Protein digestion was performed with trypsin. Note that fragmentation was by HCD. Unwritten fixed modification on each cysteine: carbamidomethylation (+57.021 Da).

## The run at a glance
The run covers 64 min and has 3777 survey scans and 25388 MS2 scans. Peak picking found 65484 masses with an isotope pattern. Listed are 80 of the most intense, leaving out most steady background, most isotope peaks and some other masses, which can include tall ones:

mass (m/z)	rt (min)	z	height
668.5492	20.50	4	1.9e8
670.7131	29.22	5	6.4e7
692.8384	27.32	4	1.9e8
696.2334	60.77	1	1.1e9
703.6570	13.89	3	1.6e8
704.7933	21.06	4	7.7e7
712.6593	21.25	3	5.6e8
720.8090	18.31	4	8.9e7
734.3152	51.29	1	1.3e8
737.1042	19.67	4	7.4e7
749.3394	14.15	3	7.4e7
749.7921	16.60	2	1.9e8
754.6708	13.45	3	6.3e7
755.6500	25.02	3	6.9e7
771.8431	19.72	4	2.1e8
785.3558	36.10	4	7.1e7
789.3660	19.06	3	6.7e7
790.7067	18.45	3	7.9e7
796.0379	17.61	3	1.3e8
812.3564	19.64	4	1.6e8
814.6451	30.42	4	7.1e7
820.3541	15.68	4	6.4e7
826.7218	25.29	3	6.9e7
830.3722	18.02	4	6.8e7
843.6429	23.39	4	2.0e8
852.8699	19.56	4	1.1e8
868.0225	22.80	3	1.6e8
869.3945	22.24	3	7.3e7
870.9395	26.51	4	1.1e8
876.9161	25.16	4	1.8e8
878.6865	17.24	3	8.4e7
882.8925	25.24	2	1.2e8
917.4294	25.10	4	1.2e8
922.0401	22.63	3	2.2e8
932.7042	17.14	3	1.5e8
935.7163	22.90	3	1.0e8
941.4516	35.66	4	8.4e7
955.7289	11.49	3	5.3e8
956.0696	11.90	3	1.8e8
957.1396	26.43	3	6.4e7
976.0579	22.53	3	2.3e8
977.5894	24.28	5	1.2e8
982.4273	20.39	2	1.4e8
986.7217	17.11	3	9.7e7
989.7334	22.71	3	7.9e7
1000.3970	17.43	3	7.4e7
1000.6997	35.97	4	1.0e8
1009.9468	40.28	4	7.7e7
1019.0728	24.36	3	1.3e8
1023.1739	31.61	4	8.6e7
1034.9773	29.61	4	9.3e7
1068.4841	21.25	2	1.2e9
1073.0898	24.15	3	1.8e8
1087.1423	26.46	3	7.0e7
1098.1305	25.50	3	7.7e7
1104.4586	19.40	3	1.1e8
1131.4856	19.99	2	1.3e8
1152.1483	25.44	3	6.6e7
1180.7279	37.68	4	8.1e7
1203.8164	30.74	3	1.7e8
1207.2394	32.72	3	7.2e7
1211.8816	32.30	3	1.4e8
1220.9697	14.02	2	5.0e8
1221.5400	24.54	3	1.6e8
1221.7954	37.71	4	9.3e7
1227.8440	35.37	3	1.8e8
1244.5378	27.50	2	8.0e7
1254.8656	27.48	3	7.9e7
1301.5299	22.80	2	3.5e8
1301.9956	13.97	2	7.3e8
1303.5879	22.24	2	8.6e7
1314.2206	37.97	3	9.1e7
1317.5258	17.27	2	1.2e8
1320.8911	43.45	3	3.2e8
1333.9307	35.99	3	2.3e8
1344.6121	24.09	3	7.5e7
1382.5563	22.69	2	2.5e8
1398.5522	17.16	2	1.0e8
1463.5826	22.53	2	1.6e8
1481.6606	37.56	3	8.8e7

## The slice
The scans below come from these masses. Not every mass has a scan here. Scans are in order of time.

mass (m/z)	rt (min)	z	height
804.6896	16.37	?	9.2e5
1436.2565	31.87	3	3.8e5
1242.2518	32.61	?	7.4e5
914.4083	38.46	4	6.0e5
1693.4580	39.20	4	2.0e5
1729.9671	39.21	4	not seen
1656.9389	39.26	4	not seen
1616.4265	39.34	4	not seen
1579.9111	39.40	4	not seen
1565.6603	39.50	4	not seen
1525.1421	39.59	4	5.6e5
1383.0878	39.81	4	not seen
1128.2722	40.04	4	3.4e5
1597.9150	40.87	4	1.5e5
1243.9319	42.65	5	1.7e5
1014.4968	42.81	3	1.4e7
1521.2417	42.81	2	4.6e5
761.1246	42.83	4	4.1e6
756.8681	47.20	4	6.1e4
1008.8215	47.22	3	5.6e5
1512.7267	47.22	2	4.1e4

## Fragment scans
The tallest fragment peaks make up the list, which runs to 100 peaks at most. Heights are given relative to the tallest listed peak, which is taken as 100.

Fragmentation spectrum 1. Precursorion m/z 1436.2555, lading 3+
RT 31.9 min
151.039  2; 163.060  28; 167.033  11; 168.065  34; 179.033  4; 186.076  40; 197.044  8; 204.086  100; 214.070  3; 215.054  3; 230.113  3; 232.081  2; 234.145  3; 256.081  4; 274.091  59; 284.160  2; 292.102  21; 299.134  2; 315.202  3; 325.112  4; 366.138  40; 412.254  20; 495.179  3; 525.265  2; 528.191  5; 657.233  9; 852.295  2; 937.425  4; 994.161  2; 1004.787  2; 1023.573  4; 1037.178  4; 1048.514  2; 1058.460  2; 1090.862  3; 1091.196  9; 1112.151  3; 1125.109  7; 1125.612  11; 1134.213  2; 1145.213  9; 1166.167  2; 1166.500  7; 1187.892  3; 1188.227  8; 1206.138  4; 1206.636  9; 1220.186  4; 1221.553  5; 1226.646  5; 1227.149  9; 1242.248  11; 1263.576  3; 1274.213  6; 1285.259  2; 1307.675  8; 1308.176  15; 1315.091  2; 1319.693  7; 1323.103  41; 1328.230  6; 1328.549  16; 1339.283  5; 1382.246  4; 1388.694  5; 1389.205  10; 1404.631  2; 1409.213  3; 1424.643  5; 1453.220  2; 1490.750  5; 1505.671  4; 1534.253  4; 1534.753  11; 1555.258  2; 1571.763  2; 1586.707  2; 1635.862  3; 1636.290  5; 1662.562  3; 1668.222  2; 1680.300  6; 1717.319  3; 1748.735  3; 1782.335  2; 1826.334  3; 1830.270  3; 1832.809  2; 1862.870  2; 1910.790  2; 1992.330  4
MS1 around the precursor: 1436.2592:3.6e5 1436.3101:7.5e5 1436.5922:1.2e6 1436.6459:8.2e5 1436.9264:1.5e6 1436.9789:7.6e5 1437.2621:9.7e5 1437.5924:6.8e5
Annotated peaks: none
Leading candidate: no reliable match

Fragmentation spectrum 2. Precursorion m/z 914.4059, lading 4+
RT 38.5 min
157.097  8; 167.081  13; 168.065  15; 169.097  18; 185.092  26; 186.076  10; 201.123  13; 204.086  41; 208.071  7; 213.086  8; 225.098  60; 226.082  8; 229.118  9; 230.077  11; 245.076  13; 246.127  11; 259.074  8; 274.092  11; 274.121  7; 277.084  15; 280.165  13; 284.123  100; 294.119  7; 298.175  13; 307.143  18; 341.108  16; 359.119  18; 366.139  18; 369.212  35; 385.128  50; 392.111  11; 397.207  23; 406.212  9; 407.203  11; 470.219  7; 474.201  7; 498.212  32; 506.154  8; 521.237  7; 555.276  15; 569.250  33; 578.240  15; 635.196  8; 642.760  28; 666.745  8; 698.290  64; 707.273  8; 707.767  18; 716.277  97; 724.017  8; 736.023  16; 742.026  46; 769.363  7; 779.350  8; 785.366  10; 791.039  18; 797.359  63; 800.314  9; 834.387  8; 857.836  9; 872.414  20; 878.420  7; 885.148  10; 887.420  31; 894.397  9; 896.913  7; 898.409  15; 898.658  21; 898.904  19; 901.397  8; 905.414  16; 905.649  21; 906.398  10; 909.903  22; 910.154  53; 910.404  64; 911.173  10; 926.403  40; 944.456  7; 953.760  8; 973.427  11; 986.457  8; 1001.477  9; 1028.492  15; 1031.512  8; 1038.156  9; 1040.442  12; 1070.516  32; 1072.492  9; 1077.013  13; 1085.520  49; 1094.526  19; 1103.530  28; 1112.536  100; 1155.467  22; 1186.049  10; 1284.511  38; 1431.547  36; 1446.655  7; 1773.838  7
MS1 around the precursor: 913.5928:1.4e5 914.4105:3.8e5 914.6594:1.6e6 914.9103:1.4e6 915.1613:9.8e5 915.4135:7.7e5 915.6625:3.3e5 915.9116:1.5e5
Annotated peaks: y2 +CK = 307.143, y3 +V = 406.212, y4 +D = 521.237, y6 +SK(+162.05) = 898.409, y17^2 = 1028.492, y19^2 +PA = 1112.536, y19^3 = 742.026, y20^2 +M(+15.99) = 1186.049, y20^3 = 791.039, y23^3 +NDE = 910.404, b2 +SH = 225.098, b3 +C = 385.128, b4 +I = 498.212, b5 +A = 569.250, b6 +E = 698.290, b7 +V = 797.359, b8 +E = 926.403, b9 +N = 1040.442, b10 +D = 1155.467, b10^2 = 578.240, b11 +E = 1284.511, b11^2 = 642.760, b12 +M(+15.99) = 1431.547, b12^2 = 716.277, b15^2 +PAD = 857.836, y19-H2O^2 = 1103.530, b7-H2O = 779.350, b12-H2O^2 = 707.273, b12-NH3^2 = 707.767, a4 = 470.219, a7 = 769.363, precursor-H2O^4 = 909.903, precursor-NH3^4 = 910.154, PS-CO internal = 157.097, PS-H2O internal = 167.081, PA internal = 169.097, PS internal = 185.092, SL internal = 201.123, EV internal = 229.118, ND internal = 230.077, DE internal = 245.076, CI-CO internal = 246.127, EM(+15.99)-H2O internal = 259.074, CI internal = 274.121, EM(+15.99) internal = 277.084, LPS-H2O internal = 280.165, PAD internal = 284.123, LPS internal = 298.175, END-H2O internal = 341.108, END internal = 359.119, PSLA internal = 369.212, DEM(+15.99) internal = 392.111, PADL internal = 397.207, CIAE internal = 474.201, NDEM(+15.99) internal = 506.154, PSLAAD internal = 555.276
Leading candidate: SHCIAEVENDEM(+15.99)PADLPSLAADFVESK(+162.05)DVCK
Probability correct: 0.85
Not ruled out: none of these, probability 0.15

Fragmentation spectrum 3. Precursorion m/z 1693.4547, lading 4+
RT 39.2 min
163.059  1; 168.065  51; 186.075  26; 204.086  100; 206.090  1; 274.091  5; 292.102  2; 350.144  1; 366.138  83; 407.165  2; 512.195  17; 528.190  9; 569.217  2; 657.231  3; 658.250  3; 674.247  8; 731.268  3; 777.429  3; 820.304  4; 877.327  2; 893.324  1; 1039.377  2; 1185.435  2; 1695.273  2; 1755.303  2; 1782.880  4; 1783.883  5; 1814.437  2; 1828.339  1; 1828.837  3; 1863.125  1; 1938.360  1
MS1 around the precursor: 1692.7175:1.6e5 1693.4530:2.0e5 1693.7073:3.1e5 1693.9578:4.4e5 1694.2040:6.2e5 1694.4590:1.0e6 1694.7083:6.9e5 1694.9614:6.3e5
Annotated peaks: none
Leading candidate: none found

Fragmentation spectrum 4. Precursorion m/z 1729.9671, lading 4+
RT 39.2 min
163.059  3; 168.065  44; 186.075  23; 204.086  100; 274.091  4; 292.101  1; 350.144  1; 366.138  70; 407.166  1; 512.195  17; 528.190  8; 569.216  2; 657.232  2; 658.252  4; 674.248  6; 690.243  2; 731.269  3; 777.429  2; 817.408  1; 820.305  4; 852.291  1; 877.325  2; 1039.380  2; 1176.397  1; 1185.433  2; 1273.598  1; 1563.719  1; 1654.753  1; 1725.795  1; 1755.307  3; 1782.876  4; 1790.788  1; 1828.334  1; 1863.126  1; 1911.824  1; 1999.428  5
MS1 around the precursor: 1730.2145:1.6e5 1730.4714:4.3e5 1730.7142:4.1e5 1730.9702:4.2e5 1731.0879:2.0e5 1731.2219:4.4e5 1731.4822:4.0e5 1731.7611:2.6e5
Annotated peaks: none
Leading candidate: unassigned

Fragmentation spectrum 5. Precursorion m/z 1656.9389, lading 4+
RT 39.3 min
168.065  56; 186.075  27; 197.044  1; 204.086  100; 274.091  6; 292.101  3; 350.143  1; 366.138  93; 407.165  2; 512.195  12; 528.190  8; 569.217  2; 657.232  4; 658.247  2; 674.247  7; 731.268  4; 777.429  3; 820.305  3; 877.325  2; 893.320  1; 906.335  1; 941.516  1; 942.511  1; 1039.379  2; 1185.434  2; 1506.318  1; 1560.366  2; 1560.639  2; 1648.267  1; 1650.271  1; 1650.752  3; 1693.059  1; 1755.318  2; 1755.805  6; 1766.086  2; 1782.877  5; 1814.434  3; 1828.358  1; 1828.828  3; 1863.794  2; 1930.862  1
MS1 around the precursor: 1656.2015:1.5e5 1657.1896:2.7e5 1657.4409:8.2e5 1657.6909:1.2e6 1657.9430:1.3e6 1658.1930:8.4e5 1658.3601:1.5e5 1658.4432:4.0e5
Annotated peaks: none
Leading candidate: no confident match

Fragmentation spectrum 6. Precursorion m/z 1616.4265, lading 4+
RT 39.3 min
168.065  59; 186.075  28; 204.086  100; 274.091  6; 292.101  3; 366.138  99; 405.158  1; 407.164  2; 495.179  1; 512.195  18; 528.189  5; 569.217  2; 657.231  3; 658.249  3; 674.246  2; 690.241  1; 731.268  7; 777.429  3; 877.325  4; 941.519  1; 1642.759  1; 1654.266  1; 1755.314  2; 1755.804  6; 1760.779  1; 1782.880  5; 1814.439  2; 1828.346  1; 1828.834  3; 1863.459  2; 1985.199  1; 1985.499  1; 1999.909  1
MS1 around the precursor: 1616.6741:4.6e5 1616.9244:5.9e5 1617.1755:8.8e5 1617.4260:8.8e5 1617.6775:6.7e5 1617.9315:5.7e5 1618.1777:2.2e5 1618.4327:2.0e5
Annotated peaks: none
Leading candidate: no peptide assigned

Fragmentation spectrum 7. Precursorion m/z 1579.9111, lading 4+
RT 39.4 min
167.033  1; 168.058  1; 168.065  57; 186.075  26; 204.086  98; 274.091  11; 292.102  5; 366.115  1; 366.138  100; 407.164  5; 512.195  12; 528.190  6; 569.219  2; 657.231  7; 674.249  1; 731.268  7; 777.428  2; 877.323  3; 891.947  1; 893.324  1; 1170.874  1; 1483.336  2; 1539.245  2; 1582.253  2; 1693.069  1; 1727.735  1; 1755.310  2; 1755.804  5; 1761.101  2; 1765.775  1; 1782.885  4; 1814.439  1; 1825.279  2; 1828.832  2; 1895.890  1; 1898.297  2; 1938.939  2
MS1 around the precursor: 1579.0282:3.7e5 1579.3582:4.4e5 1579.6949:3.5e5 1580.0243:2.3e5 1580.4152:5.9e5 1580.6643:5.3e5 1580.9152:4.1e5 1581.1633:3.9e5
Annotated peaks: none
Leading candidate: no reliable match

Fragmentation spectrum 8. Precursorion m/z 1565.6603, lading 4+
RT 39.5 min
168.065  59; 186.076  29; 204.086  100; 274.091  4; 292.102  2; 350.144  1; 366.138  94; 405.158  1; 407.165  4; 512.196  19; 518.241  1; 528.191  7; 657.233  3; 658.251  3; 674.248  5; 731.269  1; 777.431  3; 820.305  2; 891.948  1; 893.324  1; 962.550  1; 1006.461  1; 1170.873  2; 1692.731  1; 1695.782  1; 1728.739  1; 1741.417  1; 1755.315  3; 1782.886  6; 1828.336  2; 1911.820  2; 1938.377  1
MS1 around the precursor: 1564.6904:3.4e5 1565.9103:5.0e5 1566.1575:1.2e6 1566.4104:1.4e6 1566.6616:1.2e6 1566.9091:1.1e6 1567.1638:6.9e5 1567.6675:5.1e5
Annotated peaks: none
Leading candidate: unknown

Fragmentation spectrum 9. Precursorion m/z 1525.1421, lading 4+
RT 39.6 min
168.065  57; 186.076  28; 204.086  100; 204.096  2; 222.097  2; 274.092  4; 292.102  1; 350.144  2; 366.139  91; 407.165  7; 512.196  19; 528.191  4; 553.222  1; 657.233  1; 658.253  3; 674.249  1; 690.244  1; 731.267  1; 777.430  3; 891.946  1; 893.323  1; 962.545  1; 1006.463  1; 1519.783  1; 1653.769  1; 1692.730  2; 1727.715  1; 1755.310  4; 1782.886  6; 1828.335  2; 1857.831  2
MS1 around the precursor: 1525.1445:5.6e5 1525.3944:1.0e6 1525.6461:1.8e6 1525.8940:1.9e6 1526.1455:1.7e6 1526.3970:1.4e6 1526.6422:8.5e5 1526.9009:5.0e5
Annotated peaks: none
Leading candidate: unidentified

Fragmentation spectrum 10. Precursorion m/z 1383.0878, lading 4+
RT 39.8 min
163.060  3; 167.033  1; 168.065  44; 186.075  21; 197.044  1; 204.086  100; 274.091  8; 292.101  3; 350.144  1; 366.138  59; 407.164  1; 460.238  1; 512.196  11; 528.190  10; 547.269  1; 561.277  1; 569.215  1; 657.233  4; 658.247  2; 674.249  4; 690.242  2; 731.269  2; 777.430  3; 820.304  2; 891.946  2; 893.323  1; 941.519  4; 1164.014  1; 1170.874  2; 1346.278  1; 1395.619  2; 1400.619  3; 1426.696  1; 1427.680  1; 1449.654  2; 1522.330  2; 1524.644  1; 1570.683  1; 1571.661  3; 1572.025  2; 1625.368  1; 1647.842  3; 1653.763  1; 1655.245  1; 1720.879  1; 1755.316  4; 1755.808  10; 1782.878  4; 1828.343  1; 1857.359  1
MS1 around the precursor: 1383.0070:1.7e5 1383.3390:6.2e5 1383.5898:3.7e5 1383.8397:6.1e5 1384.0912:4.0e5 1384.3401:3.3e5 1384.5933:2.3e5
Annotated peaks: none
Leading candidate: no confident match

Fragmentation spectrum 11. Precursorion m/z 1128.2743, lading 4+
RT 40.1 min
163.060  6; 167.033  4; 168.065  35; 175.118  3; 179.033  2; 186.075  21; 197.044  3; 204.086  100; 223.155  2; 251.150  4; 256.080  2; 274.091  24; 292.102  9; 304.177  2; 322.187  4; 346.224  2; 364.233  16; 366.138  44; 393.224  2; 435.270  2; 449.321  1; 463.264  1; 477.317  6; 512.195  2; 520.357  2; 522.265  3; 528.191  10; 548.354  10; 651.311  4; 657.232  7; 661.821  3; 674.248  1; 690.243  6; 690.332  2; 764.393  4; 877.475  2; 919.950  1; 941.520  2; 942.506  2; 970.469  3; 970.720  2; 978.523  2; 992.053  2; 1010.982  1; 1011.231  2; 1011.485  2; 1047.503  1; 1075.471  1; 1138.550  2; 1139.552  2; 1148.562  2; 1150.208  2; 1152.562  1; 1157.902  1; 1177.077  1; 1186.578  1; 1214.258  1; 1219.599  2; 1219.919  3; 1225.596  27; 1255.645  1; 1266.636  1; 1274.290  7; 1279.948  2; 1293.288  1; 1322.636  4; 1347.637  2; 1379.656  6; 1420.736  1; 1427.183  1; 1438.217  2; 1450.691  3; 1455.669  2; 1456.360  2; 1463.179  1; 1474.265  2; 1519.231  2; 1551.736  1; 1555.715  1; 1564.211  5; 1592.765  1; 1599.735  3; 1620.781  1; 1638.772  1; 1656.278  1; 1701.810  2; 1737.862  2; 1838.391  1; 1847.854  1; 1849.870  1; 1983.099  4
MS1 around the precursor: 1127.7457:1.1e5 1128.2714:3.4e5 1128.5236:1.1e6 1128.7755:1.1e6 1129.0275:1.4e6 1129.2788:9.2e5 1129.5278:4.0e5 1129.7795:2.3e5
Annotated peaks: y1 +R = 175.118, y2 +F = 322.187, y11 = 1379.656, y11^2 = 690.332, y12 +A = 1450.691, y20^2 = 1138.550, y22^2 +FS = 1255.645, b9 = 1047.503, y2-H2O = 304.177, HexNAc-2H2O = 168.065, HexNAc-H2O = 186.075, HexNAc = 204.086, HexHexNAc = 366.138, HexHexNAcFuc = 512.195, Hex2HexNAc = 528.191, Y1+Fuc^3 = 1157.902, Y2+Fuc^3 = 1225.596
Leading candidate: RNNLDFSISISNITPADAGTYYCVKFR with an N-glycan of about 1388 Da, composition not settled
Probability correct: 0.90
Not ruled out: none in contention

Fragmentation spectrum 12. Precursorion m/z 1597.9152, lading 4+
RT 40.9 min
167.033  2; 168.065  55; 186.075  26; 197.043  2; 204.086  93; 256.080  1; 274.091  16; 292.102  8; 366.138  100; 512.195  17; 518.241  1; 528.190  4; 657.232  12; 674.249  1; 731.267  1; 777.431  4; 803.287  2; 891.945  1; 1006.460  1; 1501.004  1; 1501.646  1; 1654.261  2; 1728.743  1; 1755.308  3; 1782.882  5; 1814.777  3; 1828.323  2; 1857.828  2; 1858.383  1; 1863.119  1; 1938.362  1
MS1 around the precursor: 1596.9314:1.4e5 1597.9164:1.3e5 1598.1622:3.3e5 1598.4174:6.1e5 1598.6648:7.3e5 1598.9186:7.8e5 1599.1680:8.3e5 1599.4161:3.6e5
Annotated peaks: none
Leading candidate: no confident match

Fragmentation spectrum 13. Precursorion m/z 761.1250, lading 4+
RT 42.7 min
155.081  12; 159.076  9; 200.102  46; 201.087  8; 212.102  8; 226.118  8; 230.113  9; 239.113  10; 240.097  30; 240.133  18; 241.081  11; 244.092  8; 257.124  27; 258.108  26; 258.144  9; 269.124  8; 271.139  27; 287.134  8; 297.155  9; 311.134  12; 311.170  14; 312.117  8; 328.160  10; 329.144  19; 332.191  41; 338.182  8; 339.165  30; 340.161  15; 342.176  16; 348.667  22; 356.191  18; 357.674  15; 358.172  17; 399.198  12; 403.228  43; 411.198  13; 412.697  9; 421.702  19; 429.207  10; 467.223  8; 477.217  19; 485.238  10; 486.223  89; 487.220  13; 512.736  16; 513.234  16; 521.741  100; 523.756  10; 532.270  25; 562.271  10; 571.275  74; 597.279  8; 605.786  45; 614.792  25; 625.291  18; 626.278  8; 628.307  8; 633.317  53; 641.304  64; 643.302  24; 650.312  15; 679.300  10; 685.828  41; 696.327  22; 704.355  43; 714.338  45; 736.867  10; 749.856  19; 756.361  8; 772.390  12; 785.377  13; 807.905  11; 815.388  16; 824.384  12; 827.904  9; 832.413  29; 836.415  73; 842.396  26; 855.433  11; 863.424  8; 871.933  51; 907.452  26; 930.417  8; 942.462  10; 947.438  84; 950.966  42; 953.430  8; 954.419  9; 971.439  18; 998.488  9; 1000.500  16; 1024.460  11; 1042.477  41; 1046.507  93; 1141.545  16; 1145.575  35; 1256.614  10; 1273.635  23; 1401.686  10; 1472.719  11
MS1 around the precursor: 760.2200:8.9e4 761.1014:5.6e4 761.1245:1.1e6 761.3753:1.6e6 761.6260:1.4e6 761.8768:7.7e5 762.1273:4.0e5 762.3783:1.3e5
Annotated peaks: y3 +GQK = 332.191, y4 +A = 403.228, y5 +E = 532.270, y6 +T = 633.317, y7 +A = 704.355, y8 +Q = 832.413, y9 +D = 947.438, y10 +V = 1046.507, y10^2 = 523.756, y11 +V = 1145.575, y12 +Q = 1273.635, y13 +Q = 1401.686, y14 +A = 1472.719, y14^2 = 736.867, y15^2 +A = 772.390, y16^2 +A = 807.905, y17^2 +G = 836.415, y18^2 +A = 871.933, y19^2 +A = 907.452, y20^2 +S = 950.966, y21^2 +V = 1000.500, b2 +QQ = 257.124, b3 +V = 356.191, b4 +E = 485.238, b6 +GT = 643.302, b7 +A = 714.338, b8 +Q = 842.396, b9 +E = 971.439, b10 +A = 1042.477, b11 +V = 1141.545, y2-NH3 = 258.144, y8-NH3 = 815.388, y9-NH3 = 930.417, y12-NH3 = 1256.614, y17-NH3^2 = 827.904, y18-NH3^2 = 863.424, y20-NH3^2 = 942.462, b2-H2O = 239.113, b2-NH3 = 240.097, b3-H2O = 338.182, b3-NH3 = 339.165, b4-H2O = 467.223, b6-H2O = 625.291, b6-NH3 = 626.278, b7-H2O = 696.327, b8-H2O = 824.384, b9-H2O = 953.430, b9-NH3 = 954.419, b10-H2O = 1024.460, GT internal = 159.076, AQ internal = 200.102, EA internal = 201.087, GTA-H2O internal = 212.102, GTA internal = 230.113, DQ internal = 244.092, QE internal = 258.108, AAQ internal = 271.139, SAAG internal = 287.134, AQE-H2O internal = 311.134, AQQ internal = 328.160, AQE internal = 329.144, AAAQ internal = 342.176, GTAQ internal = 358.172, AAQQ internal = 399.198
Leading candidate: QQVEGTAQEAVSAAGAAAQQVVDQATEAGQK
Probability correct: 0.99
Not ruled out: none in contention

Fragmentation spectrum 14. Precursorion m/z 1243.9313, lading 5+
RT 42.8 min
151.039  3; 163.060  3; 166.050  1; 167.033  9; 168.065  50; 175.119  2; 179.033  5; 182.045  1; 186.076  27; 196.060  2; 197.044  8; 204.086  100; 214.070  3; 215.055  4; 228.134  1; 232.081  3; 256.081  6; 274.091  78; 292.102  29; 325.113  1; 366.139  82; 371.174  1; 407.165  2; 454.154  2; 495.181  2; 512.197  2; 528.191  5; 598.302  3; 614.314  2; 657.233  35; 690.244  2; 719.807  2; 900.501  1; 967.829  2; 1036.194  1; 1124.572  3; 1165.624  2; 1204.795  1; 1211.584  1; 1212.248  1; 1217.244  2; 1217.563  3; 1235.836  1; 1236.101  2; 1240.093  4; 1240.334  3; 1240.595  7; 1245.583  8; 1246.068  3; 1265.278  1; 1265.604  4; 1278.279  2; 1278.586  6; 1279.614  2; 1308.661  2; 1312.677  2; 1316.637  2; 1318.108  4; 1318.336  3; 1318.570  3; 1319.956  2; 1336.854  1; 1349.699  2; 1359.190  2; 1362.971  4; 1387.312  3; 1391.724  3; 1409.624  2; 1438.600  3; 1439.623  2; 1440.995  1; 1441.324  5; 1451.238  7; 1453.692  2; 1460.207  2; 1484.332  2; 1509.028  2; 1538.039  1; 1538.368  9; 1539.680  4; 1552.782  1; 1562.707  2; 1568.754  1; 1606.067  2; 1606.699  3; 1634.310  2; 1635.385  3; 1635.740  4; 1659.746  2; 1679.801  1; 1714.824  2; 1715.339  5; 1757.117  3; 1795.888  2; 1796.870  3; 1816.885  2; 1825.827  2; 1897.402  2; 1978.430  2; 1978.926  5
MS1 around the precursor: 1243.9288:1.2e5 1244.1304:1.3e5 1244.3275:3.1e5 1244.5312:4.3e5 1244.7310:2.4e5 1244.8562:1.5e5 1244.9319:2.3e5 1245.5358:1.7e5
Annotated peaks: none
Leading candidate: no reliable match

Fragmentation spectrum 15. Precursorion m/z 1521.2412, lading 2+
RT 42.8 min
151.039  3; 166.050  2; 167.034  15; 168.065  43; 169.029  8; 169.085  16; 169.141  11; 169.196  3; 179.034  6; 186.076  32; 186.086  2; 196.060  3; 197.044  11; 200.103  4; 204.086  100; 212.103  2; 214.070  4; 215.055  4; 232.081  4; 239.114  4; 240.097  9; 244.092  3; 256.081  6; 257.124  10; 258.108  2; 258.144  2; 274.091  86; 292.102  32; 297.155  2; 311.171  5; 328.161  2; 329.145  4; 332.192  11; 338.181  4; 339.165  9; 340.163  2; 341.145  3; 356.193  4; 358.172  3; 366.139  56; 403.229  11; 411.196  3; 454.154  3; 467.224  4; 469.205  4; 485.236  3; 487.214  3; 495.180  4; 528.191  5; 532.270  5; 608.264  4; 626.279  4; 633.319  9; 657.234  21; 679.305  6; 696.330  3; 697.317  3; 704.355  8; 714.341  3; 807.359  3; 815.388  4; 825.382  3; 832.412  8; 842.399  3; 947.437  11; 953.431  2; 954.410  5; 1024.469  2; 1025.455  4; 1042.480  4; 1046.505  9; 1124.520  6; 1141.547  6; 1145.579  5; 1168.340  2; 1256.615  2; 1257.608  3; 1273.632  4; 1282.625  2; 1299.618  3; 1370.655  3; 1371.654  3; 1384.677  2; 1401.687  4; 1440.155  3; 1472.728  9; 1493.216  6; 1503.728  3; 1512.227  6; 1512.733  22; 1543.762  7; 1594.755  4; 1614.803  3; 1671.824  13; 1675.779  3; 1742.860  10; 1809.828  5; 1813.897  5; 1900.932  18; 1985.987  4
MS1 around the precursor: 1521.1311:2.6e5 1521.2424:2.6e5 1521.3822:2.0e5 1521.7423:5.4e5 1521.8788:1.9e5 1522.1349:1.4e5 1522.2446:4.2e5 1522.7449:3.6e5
Same neutral mass as scan 13, in a different charge state and at about the same time. Recurring here: scan 13's y7, y8, y9, y10, y11, y12, y13 and y14.
Annotated peaks: y3 +GQK = 332.192, y4 +A = 403.229, y5 +E = 532.270, y6 +T = 633.319, y7 +A = 704.355, y8 +Q = 832.412, y9 +D = 947.437, y10 +V = 1046.505, y11 +V = 1145.579, y12 +Q = 1273.632, y13 +Q = 1401.687, y14 +A = 1472.728, y15 +A = 1543.762, y16 +A = 1614.803, y17 +G = 1671.824, y18 +A = 1742.860, y19 +A = 1813.897, y20 +S = 1900.932, b2 +QQ = 257.124, b3 +V = 356.193, b4 +E = 485.236, b7 +GTA = 714.341, b8 +Q = 842.399, b10 +EA = 1042.480, b11 +V = 1141.547, b13 +SA = 1299.618, b14 +A = 1370.655, y2-NH3 = 258.144, y8-NH3 = 815.388, y12-NH3 = 1256.615, y13-NH3 = 1384.677, b2-H2O = 239.114, b2-NH3 = 240.097, b3-H2O = 338.181, b3-NH3 = 339.165, b4-H2O = 467.224, b6-NH3 = 626.279, b7-H2O = 696.330, b7-NH3 = 697.317, b9-H2O = 953.431, b9-NH3 = 954.410, b10-H2O = 1024.469, b10-NH3 = 1025.455, b11-NH3 = 1124.520, precursor-H2O^2 = 1512.227, precursor-NH3^2 = 1512.733, AAG internal = 200.103, EAG internal = 258.108, AQQ internal = 328.161, AQE internal = 329.145, GTAQ internal = 358.172, y12-NH3 M+1 = 1257.608, b14 M+1 = 1371.654
Leading candidate: QQVEGTAQEAVSAAGAAAQQVVDQATEAGQK
Probability correct: 0.99
Not ruled out: none in contention

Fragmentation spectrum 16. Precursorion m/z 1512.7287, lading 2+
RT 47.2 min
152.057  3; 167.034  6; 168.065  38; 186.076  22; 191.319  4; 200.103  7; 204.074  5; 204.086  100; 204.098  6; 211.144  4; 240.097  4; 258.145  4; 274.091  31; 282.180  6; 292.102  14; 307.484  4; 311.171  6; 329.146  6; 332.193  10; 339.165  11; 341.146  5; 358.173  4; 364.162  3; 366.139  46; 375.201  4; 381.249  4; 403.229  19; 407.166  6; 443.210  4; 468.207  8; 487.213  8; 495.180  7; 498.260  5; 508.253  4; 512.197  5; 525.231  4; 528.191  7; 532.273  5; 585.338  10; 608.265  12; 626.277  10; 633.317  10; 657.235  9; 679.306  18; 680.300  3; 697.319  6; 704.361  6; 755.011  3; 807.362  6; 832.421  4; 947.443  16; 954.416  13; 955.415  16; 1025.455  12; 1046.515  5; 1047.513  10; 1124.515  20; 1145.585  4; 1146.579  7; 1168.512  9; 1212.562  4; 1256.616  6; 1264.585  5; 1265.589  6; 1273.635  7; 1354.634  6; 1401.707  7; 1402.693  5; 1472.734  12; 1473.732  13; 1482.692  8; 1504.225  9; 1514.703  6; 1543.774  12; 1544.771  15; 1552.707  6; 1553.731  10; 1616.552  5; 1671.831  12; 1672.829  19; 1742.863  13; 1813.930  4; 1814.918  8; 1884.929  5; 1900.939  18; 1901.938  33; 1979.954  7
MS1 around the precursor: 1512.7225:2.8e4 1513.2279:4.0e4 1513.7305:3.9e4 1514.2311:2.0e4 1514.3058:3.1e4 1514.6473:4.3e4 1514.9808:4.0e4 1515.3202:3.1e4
Compared with scan 15, the neutral mass is about 17.03 Da lighter. Shared peaks include that scan's y12, y13, y14, y15, y17, y18, y19 and y20. Shifted by that mass: scan 15's b2 to 240.097, b3 to 339.165, b4 to 468.207, b7 to 697.319, b10 to 1025.455.
Annotated peaks: y3 +GQK = 332.193, y4 +A = 403.229, y5 +E = 532.273, y6 +T = 633.317, y7 +A = 704.361, y8 +Q = 832.421, y9 +D = 947.443, y10 +V = 1046.515, y11 +V = 1145.585, y12 +Q = 1273.635, y13 +Q = 1401.707, y14 +A = 1472.734, y15 +A = 1543.774, y17 +GA = 1671.831, y18 +A = 1742.863, y19 +A = 1813.930, y20 +S = 1900.939, b2 +(-17.03)-QQ = 240.097, b3 +V = 339.165, b4 +E = 468.207, b5 +G = 525.231, b6 +T = 626.277, b7 +A = 697.319, b9 +QE = 954.416, b10 +A = 1025.455, b11 +V = 1124.515, b17 = 1552.707, y2-NH3 = 258.145, y12-NH3 = 1256.616, b6-H2O = 608.265, b7-H2O = 679.306, b7-NH3 = 680.300, b8-H2O = 807.362, b13-H2O = 1264.585, a3 = 311.171, precursor-NH3^2 = 1504.225, AAG internal = 200.103, AQE internal = 329.146, GTAQ internal = 358.173, b13-H2O M+1 = 1265.589, y14 M+1 = 1473.732, y15 M+1 = 1544.771, y17 M+1 = 1672.829, y19 M+1 = 1814.918, y20 M+1 = 1901.938
Leading candidate: (-17.03)-QQVEGTAQEAVSAAGAAAQQVVDQATEAGQK
Probability correct: 0.99
Not ruled out: none in contention

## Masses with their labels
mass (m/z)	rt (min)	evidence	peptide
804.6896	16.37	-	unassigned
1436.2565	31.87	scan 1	unassigned
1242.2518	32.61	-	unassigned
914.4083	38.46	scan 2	SHCIAEVENDEM(+15.99)PADLPSLAADFVESK(+162.05)DVCK
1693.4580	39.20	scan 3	unassigned
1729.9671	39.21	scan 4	unassigned
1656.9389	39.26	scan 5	unassigned
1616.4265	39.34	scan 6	unassigned
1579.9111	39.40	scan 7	unassigned
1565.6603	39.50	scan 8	unassigned
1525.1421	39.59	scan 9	unassigned
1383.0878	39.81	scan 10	unassigned
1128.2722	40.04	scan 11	RNNLDFSISISNITPADAGTYYCVKFR plus an N-glycan near 1388 Da; its composition is open
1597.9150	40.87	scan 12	unassigned
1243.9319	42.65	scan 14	unassigned
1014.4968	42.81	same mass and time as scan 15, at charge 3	QQVEGTAQEAVSAAGAAAQQVVDQATEAGQK
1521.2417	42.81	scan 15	QQVEGTAQEAVSAAGAAAQQVVDQATEAGQK
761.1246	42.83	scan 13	QQVEGTAQEAVSAAGAAAQQVVDQATEAGQK
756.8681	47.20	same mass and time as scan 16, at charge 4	(-17.03)-QQVEGTAQEAVSAAGAAAQQVVDQATEAGQK
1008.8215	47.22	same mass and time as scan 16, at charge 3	(-17.03)-QQVEGTAQEAVSAAGAAAQQVVDQATEAGQK
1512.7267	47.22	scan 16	(-17.03)-QQVEGTAQEAVSAAGAAAQQVVDQATEAGQK